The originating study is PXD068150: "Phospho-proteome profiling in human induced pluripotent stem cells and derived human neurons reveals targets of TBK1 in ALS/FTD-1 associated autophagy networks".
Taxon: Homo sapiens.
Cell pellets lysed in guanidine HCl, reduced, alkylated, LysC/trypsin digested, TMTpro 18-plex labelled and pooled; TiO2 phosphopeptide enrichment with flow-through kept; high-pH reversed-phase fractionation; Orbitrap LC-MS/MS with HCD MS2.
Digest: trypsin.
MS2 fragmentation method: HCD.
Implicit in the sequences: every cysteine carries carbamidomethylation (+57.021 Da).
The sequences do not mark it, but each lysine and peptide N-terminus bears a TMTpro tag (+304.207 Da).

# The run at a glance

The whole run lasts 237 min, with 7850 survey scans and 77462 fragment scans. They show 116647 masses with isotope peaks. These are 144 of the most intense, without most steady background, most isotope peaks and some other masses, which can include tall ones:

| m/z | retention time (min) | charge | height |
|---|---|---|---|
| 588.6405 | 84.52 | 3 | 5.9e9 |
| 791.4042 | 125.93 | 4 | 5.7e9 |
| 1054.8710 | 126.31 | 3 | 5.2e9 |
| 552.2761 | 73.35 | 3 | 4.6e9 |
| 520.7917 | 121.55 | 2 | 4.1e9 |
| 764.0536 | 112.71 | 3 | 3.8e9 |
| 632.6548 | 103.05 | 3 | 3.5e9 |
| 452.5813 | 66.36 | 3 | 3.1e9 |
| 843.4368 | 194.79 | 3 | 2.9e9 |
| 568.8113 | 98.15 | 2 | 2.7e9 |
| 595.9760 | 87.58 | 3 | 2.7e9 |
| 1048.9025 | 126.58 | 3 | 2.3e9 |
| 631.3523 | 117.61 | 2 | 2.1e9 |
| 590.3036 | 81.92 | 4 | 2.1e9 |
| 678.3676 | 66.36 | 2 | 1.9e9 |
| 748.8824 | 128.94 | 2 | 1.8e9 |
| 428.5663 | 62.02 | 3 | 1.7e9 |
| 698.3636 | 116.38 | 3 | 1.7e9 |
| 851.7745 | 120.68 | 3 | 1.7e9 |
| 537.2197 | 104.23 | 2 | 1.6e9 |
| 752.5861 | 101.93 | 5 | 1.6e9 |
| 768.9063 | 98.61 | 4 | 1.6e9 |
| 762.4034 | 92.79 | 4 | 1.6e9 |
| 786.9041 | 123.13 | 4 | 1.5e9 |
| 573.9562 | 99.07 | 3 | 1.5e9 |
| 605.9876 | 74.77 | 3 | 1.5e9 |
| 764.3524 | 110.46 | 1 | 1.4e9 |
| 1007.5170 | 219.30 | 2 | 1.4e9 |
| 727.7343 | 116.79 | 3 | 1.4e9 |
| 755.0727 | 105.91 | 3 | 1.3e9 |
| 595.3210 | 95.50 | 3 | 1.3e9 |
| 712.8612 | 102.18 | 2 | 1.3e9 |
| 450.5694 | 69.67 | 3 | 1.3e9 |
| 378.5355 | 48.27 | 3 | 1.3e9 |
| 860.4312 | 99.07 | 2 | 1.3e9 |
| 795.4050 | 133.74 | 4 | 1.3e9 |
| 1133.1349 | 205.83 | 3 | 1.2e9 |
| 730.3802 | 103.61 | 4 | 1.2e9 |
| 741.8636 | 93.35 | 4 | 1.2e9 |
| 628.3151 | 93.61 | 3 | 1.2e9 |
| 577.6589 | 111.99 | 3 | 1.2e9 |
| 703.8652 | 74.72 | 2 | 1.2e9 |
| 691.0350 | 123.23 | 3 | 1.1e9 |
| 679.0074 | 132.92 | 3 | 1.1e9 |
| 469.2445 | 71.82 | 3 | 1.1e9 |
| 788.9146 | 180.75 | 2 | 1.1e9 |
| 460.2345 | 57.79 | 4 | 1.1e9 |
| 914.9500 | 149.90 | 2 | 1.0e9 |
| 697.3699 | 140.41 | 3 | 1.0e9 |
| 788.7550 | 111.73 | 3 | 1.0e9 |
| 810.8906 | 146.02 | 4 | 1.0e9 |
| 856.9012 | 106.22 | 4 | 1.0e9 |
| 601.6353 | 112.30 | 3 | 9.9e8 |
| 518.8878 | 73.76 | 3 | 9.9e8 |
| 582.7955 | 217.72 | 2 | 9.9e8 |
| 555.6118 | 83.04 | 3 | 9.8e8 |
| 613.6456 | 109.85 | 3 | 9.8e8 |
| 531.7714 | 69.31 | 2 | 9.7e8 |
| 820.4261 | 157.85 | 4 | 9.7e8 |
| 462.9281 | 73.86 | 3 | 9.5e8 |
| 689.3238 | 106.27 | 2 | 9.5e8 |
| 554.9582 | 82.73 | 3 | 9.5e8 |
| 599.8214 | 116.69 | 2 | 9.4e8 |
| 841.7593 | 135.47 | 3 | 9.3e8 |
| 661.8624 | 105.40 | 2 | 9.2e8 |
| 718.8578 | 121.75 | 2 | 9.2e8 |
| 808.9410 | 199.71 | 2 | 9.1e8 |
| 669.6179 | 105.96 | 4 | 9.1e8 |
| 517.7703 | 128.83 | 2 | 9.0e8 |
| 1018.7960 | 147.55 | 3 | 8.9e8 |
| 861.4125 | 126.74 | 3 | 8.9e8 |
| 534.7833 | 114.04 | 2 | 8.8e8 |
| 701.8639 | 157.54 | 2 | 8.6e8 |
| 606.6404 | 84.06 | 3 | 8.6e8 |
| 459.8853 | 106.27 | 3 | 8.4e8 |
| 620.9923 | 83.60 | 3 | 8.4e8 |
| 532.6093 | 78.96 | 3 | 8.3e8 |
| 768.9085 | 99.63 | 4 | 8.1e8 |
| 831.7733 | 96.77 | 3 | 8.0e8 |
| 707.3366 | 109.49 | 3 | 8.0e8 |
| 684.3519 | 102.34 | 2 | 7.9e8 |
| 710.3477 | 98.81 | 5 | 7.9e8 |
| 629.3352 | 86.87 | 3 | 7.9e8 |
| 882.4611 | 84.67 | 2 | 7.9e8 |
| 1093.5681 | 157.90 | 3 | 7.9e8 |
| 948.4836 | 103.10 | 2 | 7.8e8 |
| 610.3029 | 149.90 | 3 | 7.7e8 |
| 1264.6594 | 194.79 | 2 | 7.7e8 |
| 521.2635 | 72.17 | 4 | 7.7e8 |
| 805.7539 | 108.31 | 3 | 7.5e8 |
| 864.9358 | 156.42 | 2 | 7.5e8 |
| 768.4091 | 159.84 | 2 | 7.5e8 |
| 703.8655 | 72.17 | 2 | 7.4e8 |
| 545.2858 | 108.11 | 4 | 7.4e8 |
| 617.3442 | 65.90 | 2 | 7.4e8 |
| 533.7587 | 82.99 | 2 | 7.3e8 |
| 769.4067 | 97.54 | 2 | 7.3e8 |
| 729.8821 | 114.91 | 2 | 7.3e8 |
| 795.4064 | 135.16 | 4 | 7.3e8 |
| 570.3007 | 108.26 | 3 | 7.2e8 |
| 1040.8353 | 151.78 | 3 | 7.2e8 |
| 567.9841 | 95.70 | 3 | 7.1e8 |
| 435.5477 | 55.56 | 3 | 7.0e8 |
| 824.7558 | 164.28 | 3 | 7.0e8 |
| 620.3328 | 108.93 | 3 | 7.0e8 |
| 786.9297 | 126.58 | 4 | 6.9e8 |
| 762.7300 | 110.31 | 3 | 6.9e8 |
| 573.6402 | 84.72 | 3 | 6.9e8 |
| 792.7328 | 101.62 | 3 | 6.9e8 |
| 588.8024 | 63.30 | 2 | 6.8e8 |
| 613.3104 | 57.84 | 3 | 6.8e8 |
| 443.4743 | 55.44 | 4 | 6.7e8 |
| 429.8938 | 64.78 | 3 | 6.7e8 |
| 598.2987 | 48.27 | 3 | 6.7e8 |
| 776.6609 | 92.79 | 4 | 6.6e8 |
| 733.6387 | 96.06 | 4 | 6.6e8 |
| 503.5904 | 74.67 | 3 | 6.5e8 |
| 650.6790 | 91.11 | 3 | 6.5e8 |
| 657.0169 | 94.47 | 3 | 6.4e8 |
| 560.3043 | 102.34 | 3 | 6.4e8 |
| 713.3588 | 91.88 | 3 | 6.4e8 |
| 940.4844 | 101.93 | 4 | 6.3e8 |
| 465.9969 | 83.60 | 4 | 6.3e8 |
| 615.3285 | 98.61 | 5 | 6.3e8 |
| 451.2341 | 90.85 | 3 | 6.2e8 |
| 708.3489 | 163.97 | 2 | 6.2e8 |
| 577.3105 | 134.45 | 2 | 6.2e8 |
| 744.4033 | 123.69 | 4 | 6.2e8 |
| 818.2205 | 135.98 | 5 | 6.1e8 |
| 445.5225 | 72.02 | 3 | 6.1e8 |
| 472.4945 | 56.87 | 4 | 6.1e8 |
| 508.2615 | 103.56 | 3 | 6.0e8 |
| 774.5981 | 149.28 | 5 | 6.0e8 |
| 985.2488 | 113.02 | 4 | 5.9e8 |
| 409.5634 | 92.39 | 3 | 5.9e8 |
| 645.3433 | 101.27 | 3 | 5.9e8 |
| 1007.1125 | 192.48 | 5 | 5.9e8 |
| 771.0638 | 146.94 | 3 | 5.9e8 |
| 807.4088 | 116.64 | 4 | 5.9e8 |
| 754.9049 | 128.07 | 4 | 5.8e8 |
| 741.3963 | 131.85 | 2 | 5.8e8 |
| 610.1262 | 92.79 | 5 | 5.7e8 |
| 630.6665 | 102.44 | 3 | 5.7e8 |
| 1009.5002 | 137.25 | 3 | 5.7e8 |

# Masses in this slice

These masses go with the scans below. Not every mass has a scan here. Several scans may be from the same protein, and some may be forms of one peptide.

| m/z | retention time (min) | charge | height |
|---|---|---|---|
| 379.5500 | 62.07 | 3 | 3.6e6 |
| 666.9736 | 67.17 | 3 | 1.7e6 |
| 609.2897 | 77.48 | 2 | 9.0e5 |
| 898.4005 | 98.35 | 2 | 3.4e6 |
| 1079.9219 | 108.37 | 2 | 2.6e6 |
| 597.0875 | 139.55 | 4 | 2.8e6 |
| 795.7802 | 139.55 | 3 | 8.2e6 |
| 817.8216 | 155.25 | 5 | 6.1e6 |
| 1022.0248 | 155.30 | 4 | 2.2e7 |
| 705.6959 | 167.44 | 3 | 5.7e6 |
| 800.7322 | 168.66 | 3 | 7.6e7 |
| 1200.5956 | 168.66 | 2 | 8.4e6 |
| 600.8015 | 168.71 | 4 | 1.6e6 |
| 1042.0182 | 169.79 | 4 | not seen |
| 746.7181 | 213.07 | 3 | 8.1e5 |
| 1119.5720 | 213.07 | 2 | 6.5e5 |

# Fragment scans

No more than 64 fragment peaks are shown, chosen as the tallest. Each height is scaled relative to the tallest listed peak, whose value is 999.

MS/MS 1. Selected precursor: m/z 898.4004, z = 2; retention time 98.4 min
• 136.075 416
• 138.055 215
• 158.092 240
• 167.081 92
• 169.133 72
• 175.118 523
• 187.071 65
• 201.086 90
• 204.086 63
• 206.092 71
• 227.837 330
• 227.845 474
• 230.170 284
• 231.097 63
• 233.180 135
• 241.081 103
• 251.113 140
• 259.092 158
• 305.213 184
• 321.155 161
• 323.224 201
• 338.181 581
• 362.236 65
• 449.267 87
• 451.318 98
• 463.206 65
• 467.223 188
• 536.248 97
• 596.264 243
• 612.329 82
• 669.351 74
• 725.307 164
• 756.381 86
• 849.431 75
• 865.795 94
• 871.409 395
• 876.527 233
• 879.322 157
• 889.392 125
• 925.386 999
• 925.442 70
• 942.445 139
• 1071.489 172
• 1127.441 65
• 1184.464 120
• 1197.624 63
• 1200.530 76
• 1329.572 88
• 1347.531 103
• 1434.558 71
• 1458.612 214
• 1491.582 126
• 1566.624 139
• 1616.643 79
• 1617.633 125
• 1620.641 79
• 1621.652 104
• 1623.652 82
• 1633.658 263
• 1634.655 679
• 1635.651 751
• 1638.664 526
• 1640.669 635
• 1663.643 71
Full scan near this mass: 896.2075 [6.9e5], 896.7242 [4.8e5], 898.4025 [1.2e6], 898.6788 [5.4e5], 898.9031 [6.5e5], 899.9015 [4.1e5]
Suggested sequence: GSYGSDAEEEEYR 99%
Protein: Tight junction protein 2 (TJP2, Q9UDY2)
Interpreted peaks: 136.075 imm(Y) | 158.092 y1-NH3 | 175.118 y1 | 187.071 int(DA) | 201.086 int(AE) | 231.097 int(EE-CO) | 241.081 int(EE-H2O) | 259.092 int(EE) | 305.213 whole tag | 321.155 y2-NH3 | 338.181 y2 | 362.236 b1 | 449.267 b2 | 467.223 y3 | 596.264 y4 | 612.329 b3 | 669.351 b4 | 725.307 y5 | 756.381 b5 | 871.409 b6 | 889.392 prec-H2O 2+ | 925.386 y7 | 942.445 b7 | 1071.489 b8 | 1127.441 y9 | 1184.464 y10 | 1200.530 b9 | 1329.572 b10 | 1347.531 y11 | 1434.558 y12 | 1458.612 b11

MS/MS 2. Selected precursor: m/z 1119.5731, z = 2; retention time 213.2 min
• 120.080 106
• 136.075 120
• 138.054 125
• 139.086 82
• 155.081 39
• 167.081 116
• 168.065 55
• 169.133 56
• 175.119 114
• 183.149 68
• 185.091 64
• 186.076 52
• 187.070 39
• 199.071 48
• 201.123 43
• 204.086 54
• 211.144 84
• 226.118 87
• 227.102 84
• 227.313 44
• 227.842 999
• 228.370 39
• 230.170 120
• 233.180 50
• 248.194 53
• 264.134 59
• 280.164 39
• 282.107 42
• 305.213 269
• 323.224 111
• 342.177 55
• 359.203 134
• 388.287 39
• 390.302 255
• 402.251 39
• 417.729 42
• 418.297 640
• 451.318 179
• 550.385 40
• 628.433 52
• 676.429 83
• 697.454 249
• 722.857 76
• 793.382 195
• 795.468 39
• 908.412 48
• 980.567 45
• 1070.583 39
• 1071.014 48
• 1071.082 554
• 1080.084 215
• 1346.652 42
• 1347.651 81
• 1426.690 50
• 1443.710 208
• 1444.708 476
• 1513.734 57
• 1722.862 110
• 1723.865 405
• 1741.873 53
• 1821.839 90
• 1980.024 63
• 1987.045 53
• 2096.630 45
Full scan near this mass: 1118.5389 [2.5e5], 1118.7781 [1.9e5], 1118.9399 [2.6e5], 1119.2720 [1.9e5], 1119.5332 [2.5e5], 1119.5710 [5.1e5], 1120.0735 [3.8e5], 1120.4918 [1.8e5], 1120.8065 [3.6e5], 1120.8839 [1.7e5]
Suggested sequence: LPLS[Phospho]PPLVEDSAFEPSR 99%
Protein: Molybdopterin synthase catalytic subunit (MOCS2, O96007)
Interpreted peaks: 120.080 imm(F) | 175.119 y1 | 305.213 whole tag | 342.177 y3-NH3 | 359.203 y3 | 390.302 a1 | 418.297 b1 | 628.433 b3 | 697.454 b4-H3PO4 | 793.382 y7 | 908.412 y8 | 1070.583 prec-H3PO4 2+ | 1346.652 y12 | 1426.690 y13-NH3 | 1443.710 y13 | 1722.862 y16-H3PO4

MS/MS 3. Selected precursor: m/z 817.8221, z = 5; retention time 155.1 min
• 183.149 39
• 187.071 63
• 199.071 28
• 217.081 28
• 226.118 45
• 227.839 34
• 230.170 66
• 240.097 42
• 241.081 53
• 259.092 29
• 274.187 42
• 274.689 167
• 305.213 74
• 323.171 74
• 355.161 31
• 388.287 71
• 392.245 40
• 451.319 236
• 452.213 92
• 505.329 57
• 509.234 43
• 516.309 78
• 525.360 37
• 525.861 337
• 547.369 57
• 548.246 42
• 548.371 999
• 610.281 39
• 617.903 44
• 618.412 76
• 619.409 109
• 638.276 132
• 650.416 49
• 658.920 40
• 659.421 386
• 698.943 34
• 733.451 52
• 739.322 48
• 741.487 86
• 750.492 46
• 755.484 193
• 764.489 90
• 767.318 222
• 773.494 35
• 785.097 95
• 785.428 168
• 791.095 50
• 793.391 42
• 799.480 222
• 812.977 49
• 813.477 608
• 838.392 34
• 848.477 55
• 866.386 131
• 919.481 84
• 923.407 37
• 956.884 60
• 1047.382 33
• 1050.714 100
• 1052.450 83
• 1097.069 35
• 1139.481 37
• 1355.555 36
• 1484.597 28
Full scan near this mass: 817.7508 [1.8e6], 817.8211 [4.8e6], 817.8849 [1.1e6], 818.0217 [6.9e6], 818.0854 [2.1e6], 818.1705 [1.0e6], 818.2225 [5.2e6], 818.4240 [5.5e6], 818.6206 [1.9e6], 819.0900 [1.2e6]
Suggested sequence: SILKPST[Phospho]PIPPQEGEEVGESSEEQDNAPK 85% / SILKPS[Phospho]TPIPPQEGEEVGESSEEQDNAPK 5%
Protein: Tight junction protein 2 (TJP2, Q9UDY2)
Interpreted peaks, taking the likeliest candidate: 187.071 int(EG) | 199.071 int(ES-H2O) | 217.081 int(ES) | 226.118 int(PQ) | 241.081 int(EE-H2O) | 259.092 int(EE) | 274.689 y2 2+ | 305.213 whole tag | 323.171 int(PPQ) | 355.161 int(PQE) | 392.245 b1 | 451.319 y1 | 452.213 int(PPQE) | 505.329 b2 | 509.234 int(PPQEG) | 525.861 b4 2+ | 548.371 y2 | 617.903 b6 2+ | 618.412 b3 | 619.409 y3 | 638.276 int(PPQEGE) | 659.421 b7-H3PO4 2+ | 733.451 y4 | 764.489 b9-H3PO4 2+ | 813.477 b9 2+ | 848.477 y5 | 1050.714 b4

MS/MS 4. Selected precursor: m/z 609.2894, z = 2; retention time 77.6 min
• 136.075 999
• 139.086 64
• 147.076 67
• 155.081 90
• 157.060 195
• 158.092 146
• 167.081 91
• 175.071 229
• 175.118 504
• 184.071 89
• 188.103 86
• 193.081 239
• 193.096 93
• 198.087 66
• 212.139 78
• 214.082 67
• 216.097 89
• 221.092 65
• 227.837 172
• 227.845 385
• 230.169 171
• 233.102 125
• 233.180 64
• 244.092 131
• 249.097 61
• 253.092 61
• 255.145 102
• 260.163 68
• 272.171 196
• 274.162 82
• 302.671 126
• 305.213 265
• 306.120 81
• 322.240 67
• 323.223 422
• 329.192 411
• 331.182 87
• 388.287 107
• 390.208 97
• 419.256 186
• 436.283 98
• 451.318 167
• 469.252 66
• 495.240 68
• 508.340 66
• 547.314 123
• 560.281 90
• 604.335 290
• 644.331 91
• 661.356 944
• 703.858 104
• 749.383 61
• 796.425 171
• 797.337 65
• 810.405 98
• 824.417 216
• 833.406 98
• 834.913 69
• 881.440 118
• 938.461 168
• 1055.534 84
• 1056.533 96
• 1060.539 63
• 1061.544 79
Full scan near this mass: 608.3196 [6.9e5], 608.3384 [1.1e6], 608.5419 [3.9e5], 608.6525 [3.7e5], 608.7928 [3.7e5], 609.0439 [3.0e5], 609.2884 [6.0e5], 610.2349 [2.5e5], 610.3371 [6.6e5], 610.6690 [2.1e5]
Suggested sequence: NQGGYGGSSS 99%
Protein: Heterogeneous nuclear ribonucleoprotein A1 (HNRNPA1, P09651) (or a close relative)
Interpreted peaks: 136.075 imm(Y) | 175.071 y2-H2O | 193.081 y2 | 305.213 whole tag | 419.256 b1 | 547.314 b2 | 604.335 b3 | 644.331 b4-NH3 | 661.356 b4 | 796.425 a5 | 824.417 b5 | 881.440 b6 | 938.461 b7

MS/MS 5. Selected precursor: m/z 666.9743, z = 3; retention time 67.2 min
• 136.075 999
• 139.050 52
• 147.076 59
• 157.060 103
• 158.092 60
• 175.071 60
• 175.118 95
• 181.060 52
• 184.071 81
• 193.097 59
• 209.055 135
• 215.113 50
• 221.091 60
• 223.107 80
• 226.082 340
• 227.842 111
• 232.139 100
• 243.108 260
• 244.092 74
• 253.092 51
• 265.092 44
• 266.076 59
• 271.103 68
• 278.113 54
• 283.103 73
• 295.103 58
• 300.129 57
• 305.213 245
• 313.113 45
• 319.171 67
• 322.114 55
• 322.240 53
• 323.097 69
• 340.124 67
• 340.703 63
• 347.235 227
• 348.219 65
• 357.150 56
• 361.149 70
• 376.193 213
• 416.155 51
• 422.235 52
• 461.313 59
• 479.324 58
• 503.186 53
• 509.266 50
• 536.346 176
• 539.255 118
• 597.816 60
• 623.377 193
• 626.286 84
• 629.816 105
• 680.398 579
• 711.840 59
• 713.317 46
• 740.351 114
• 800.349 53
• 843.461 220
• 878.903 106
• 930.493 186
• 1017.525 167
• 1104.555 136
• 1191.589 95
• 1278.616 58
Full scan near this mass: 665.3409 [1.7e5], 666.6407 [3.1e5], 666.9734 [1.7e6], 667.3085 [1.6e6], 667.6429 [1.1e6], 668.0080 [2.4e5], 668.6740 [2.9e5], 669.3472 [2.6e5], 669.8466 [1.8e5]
Suggested sequence: NQGGYGGSSSSSSYGSGR 90%
Protein: Heterogeneous nuclear ribonucleoprotein A1 (HNRNPA1, P09651) (or a close relative)
Interpreted peaks: 136.075 imm(Y) | 158.092 y1-NH3 | 175.118 y1 | 215.113 y2-NH3 | 232.139 y2 | 243.108 int(QGG) | 278.113 int(GGY) | 305.213 whole tag | 319.171 y3 | 376.193 y4 | 539.255 y5 | 626.286 y6 | 713.317 y7 | 800.349 y8

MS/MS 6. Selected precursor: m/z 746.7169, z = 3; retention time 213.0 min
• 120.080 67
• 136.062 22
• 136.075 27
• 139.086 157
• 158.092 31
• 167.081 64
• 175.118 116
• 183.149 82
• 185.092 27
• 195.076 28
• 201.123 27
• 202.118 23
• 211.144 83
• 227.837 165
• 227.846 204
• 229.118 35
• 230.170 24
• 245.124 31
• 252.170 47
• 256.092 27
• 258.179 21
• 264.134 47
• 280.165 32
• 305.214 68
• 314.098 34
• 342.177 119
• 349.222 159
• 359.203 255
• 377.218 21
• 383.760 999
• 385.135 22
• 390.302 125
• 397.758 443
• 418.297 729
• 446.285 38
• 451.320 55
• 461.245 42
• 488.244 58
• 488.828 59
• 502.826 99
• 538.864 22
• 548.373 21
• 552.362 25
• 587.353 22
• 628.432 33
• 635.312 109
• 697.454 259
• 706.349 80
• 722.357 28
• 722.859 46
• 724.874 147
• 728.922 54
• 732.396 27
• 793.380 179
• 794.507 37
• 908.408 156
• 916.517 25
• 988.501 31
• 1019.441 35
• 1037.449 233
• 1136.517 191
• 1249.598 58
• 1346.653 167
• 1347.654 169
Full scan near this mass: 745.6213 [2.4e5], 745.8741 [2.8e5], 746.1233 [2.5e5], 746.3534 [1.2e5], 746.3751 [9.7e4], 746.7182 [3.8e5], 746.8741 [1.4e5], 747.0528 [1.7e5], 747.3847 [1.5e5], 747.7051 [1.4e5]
Same neutral mass as scan 2, at another charge and at about the same time. Shared peaks include that scan's b1, b3, y1, y3, y7, y8 and y12.
Suggested sequence: LPLS[Phospho]PPLVEDSAFEPSR 99%
Protein: Molybdopterin synthase catalytic subunit (MOCS2, O96007)
Interpreted peaks: 120.080 imm(F) | 158.092 y1-NH3 | 167.081 int(PS-H2O) | 175.118 y1 | 183.149 int(PL-CO) | 185.092 int(PS) | 201.123 int(VE-CO) | 211.144 int(PL) | 229.118 int(VE) | 245.124 y2-NH3 | 305.214 whole tag | 342.177 y3-NH3 | 359.203 y3 | 390.302 a1 | 418.297 b1 | 488.244 y4 | 628.432 b3 | 635.312 y5 | 697.454 b4-H3PO4 | 706.349 y6 | 722.357 y13 2+ | 722.859 y13 2+ M+1 | 793.380 y7 | 794.507 b5-H3PO4 | 908.408 y8 | 1019.441 y9-H2O | 1037.449 y9 | 1136.517 y10 | 1249.598 y11 | 1346.653 y12 | 1347.654 y12 M+1

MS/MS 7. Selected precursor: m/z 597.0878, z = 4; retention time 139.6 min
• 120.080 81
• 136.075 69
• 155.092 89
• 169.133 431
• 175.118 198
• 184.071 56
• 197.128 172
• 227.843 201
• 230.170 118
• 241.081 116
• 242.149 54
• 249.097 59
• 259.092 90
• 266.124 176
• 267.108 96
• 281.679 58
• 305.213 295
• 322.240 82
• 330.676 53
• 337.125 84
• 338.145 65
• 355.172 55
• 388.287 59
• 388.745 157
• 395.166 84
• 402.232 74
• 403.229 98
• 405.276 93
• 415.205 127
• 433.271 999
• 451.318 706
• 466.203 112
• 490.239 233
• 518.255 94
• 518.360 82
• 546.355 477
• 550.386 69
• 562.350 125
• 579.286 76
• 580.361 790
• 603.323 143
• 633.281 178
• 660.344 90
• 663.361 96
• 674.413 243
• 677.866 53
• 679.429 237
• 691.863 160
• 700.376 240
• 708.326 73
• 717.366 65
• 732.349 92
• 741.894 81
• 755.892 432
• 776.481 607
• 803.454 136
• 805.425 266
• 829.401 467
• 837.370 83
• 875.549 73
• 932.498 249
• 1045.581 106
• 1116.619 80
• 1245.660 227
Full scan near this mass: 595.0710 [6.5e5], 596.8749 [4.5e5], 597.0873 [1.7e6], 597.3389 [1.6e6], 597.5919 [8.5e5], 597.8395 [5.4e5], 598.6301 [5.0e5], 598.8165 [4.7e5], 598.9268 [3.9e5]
Suggested sequence: QLQEELAEHQVPVEK 99%
Protein: Microtubule-actin cross-linking factor 1, isoforms 1/2/3/4/5 (MACF1, Q9UPN3)
Interpreted peaks: 169.133 int(VP-CO) | 197.128 int(VP) | 241.081 int(EE-H2O) | 242.149 int(LQ) | 249.097 int(EH-H2O) | 259.092 int(EE) | 266.124 int(HQ) | 267.108 int(EH) | 281.679 y2-H2O 2+ | 305.213 whole tag | 338.145 int(AEH) | 388.745 y4 2+ | 395.166 int(EHQ) | 405.276 a1 | 433.271 b1 | 451.318 y1 | 466.203 int(AEHQ) | 518.360 a2 | 546.355 b2 | 562.350 y2-H2O | 580.361 y2 | 674.413 b3 | 679.429 y3 | 691.863 b9 2+ | 755.892 b10 2+ | 776.481 y4 | 803.454 b4 | 805.425 b11 2+ | 875.549 y5 | 932.498 b5 | 1045.581 b6 | 1116.619 b7 | 1245.660 b8

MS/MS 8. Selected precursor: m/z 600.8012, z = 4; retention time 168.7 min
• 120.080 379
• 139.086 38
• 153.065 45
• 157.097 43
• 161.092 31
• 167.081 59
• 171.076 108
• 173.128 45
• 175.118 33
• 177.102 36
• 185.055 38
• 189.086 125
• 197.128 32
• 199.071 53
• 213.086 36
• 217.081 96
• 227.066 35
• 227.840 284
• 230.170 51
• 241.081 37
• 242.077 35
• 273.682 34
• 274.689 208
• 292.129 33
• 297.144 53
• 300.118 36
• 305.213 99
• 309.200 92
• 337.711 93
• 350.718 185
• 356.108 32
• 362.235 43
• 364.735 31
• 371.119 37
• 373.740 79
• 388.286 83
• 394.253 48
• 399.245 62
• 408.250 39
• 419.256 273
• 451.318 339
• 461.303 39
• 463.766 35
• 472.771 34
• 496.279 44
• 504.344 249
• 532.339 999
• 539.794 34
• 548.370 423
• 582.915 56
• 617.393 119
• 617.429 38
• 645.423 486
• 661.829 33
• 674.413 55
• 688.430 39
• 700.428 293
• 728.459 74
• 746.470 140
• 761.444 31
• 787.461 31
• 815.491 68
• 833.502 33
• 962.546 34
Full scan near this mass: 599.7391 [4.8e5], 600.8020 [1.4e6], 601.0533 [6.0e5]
Suggested sequence: GGLLTSEEDSGFSTS[Phospho]PK 95%
Protein: Zinc finger protein 148 (ZNF148, Q9UQR1)
Interpreted peaks: 120.080 imm(F) | 161.092 int(TS-CO) | 171.076 int(TS-H2O) | 189.086 int(TS) | 199.071 int(SE-H2O) | 217.081 int(SE) | 274.689 y2 2+ | 292.129 int(SGF) | 305.213 whole tag | 309.200 y3-H3PO4 2+ | 362.235 b1 | 419.256 b2 | 451.318 y1 | 504.344 a3 | 532.339 b3 | 548.370 y2 | 617.393 y3-H3PO4 | 617.429 a4 | 645.423 b4 | 728.459 b5-H2O | 746.470 b5 | 815.491 b6-H2O | 833.502 b6 | 962.546 b7

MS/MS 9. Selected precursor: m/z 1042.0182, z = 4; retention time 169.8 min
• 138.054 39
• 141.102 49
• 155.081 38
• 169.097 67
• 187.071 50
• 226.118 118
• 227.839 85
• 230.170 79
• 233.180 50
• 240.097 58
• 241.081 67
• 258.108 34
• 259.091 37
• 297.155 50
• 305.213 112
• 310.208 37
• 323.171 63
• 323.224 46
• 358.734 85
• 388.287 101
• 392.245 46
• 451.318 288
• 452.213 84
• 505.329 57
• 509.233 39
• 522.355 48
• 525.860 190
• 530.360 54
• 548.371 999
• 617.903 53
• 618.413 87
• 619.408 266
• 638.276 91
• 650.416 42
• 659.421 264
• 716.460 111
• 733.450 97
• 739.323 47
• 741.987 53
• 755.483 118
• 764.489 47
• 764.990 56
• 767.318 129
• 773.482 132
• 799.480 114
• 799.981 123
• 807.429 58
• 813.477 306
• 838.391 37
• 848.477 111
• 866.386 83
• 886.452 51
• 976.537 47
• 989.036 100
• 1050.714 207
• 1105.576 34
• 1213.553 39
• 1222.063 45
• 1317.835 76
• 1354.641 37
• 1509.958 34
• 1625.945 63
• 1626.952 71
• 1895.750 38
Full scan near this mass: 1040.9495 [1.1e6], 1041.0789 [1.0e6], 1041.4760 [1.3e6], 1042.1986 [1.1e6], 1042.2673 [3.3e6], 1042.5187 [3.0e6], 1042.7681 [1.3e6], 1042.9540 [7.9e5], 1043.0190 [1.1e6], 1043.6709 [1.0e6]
Compared with scan 3, the neutral mass is about 79.97 Da heavier. Shared peaks include scan 3's b4 2+, b6 2+, b9 2+, y1, y2, y3, y4 and y5.
Suggested sequence: SILKPST[Phospho]PIPPQEGEEVGES[Phospho]SEEQDNAPK 50% / SILKPST[Phospho]PIPPQEGEEVGESS[Phospho]EEQDNAPK 40%
Protein: Tight junction protein 2 (TJP2, Q9UDY2)
Interpreted peaks, taking the likeliest candidate: 141.102 int(AP-CO) | 169.097 int(AP) | 187.071 int(EG) | 226.118 int(PQ) | 240.097 int(QE-H2O) | 241.081 int(EE-H2O) | 258.108 int(QE) | 259.091 int(EE) | 305.213 whole tag | 310.208 y3 2+ | 323.171 int(PPQ) | 392.245 b1 | 451.318 y1 | 452.213 int(PPQE) | 505.329 b2 | 509.233 int(PPQEG) | 525.860 b4 2+ | 530.360 y2-H2O | 548.371 y2 | 617.903 b6 2+ | 618.413 b3 | 619.408 y3 | 638.276 int(PPQEGE) | 659.421 b7-H3PO4 2+ | 733.450 y4 | 764.489 b9-H3PO4 2+ | 764.990 b9-H3PO4 2+ M+1 | 813.477 b9 2+ | 848.477 y5 | 976.537 y6 | 1050.714 b4 | 1105.576 y7 | 1317.835 b7-H3PO4 | 1625.945 b9 | 1626.952 b9 M+1

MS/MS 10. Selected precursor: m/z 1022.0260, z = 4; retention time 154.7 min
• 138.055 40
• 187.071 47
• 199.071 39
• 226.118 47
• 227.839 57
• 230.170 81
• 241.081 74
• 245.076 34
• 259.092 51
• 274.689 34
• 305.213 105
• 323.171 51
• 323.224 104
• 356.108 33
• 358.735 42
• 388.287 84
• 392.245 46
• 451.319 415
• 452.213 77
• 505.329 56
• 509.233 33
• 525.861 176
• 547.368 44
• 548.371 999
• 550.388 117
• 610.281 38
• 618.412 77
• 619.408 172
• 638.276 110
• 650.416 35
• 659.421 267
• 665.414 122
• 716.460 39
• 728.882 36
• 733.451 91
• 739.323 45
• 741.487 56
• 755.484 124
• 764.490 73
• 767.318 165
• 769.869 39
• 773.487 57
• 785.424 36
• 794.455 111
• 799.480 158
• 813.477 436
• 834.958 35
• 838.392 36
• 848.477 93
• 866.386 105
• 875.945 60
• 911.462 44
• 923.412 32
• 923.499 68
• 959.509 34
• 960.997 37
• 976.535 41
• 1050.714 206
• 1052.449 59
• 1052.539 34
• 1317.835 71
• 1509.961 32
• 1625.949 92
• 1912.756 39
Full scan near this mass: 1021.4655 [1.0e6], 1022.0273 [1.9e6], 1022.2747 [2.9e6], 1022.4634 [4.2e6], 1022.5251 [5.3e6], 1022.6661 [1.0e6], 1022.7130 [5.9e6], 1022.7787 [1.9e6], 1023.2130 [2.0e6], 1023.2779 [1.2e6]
The same neutral mass as scan 3, at another charge and at about the same time. The peaks in common include that scan's b4 2+, b9 2+, y1, y2, y2 2+, y3, y4 and y5.
Suggested sequence: SILKPST[Phospho]PIPPQEGEEVGESSEEQDNAPK 60% / SILKPS[Phospho]TPIPPQEGEEVGESSEEQDNAPK 30%
Protein: Tight junction protein 2 (TJP2, Q9UDY2)
Interpreted peaks, taking the likeliest candidate: 187.071 int(EG) | 226.118 int(PQ) | 241.081 int(EE-H2O) | 259.092 int(EE) | 274.689 y2 2+ | 305.213 whole tag | 323.171 int(PPQ) | 392.245 b1 | 451.319 y1 | 452.213 int(PPQE) | 505.329 b2 | 509.233 int(PPQEG) | 525.861 b4 2+ | 548.371 y2 | 618.412 b3 | 619.408 y3 | 638.276 int(PPQEGE) | 659.421 b7-H3PO4 2+ | 733.451 y4 | 764.490 b9-H3PO4 2+ | 813.477 b9 2+ | 848.477 y5 | 959.509 y6-NH3 | 976.535 y6 | 1050.714 b4 | 1317.835 b7-H3PO4 | 1625.949 b9

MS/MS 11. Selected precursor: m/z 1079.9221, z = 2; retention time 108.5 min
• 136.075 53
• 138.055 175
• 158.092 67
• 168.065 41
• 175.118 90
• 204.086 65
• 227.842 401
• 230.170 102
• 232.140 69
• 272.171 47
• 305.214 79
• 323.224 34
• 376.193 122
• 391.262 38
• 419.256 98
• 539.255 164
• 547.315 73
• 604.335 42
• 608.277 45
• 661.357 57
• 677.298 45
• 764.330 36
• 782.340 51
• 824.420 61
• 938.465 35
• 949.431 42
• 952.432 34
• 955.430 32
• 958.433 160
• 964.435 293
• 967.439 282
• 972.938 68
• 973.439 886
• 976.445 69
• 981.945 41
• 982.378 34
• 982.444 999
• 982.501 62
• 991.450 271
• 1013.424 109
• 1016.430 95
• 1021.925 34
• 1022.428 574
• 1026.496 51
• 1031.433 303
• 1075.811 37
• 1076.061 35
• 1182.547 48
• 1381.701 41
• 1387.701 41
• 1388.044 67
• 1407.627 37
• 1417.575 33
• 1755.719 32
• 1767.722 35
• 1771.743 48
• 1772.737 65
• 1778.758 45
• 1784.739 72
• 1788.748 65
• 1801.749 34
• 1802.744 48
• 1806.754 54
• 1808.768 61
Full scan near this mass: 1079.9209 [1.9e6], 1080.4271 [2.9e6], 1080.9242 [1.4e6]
Suggested sequence: NQGGYGGS[Phospho]SSSSS[Phospho]YGSGR 30% / NQGGYGGSSS[Phospho]SSS[Phospho]YGSGR 25% / NQGGYGGSS[Phospho]SSSS[Phospho]YGSGR 25% / anything else 20%
Protein: Heterogeneous nuclear ribonucleoprotein A1 (HNRNPA1, P09651) (or a close relative), if the peptide is right
Interpreted peaks, taking the likeliest candidate: 136.075 imm(Y) | 158.092 y1-NH3 | 175.118 y1 | 232.140 y2 | 305.214 whole tag | 376.193 y4 | 391.262 a1 | 419.256 b1 | 539.255 y5 | 547.315 b2 | 604.335 b3 | 608.277 y6-H3PO4 | 661.357 b4 | 782.340 y8-H3PO4 | 824.420 b5 | 938.465 b7

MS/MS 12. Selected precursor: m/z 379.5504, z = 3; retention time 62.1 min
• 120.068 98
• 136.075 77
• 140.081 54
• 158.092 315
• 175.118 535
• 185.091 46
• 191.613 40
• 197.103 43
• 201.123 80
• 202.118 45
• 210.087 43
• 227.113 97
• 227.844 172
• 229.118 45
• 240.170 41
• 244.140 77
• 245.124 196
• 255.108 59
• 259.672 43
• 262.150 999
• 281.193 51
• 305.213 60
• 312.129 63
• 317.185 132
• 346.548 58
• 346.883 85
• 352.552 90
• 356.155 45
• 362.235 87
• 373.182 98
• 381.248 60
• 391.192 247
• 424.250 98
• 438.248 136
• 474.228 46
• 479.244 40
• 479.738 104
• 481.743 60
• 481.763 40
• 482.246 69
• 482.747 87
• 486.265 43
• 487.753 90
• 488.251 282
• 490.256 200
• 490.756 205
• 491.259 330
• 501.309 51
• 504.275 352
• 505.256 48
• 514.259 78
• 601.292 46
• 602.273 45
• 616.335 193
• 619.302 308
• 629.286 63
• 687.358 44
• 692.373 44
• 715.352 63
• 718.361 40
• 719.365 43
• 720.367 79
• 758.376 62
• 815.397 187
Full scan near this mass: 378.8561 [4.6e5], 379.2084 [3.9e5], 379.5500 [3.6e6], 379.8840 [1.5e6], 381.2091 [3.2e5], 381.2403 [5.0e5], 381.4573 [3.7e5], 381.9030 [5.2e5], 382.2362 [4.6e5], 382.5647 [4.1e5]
Suggested sequence: GRDLESR 99%
Protein: BRO1 domain-containing protein BROX (BROX, Q5VW32)
Interpreted peaks: 158.092 y1-NH3 | 175.118 y1 | 201.123 int(DL-CO) | 229.118 int(DL) | 244.140 y2-H2O | 245.124 y2-NH3 | 259.672 b2 2+ | 262.150 y2 | 305.213 whole tag | 317.185 b3 2+ | 362.235 b1 | 373.182 y3-H2O | 391.192 y3 | 438.248 b5 2+ | 481.763 b6 2+ | 486.265 y4-H2O | 501.309 b2-NH3 | 504.275 y4 | 514.259 int(RDLE) | 601.292 y5-H2O | 602.273 y5-NH3 | 616.335 b3-NH3 | 619.302 y5 | 758.376 y6-NH3

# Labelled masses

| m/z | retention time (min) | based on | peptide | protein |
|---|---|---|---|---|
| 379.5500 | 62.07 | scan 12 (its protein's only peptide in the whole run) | GRDLESR | BROX (rests on one peptide) |
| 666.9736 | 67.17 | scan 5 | NQGGYGGSSSSSSYGSGR | HNRNPA1 (or a close relative) |
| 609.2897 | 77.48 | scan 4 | NQGGYGGSSS | HNRNPA1 (or a close relative) |
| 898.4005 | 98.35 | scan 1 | GSYGSDAEEEEYR | TJP2 |
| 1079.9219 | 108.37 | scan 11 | NQGGYGGS[Phospho]SSSSS[Phospho]YGSGR (only a guess) | HNRNPA1 (or a close relative), if the peptide is right |
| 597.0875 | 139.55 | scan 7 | QLQEELAEHQVPVEK | MACF1 |
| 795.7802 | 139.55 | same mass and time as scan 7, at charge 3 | QLQEELAEHQVPVEK | MACF1 |
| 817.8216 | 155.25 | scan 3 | SILKPST[Phospho]PIPPQEGEEVGESSEEQDNAPK (site uncertain) | TJP2 |
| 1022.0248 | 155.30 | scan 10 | SILKPST[Phospho]PIPPQEGEEVGESSEEQDNAPK (site uncertain) | TJP2 |
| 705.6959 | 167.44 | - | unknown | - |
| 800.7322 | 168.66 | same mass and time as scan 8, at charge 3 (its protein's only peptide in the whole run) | GGLLTSEEDSGFSTS[Phospho]PK | ZNF148 (rests on one peptide) |
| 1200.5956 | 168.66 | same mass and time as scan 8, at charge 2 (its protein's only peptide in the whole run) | GGLLTSEEDSGFSTS[Phospho]PK | ZNF148 (rests on one peptide) |
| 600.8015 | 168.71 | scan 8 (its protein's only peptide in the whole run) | GGLLTSEEDSGFSTS[Phospho]PK | ZNF148 (rests on one peptide) |
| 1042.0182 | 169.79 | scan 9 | SILKPST[Phospho]PIPPQEGEEVGES[Phospho]SEEQDNAPK (site uncertain) | TJP2 |
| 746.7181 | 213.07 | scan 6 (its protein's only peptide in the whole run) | LPLS[Phospho]PPLVEDSAFEPSR | MOCS2 (rests on one peptide) |
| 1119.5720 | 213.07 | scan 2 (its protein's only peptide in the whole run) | LPLS[Phospho]PPLVEDSAFEPSR | MOCS2 (rests on one peptide) |

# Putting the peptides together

- Scans 1, 3, 9 and 10: 2 peptides of Tight junction protein 2 (TJP2, Q9UDY2). These scans cover residues 1048-1076 and 1155-1167 of its 1190 residues.
- Scans 4 and 5: 2 peptides of Heterogeneous nuclear ribonucleoprotein A1 (HNRNPA1, P09651). These scans cover residues 353-370 of its 372 residues. Each could also come from a close relative. Scan 11 may belong here too.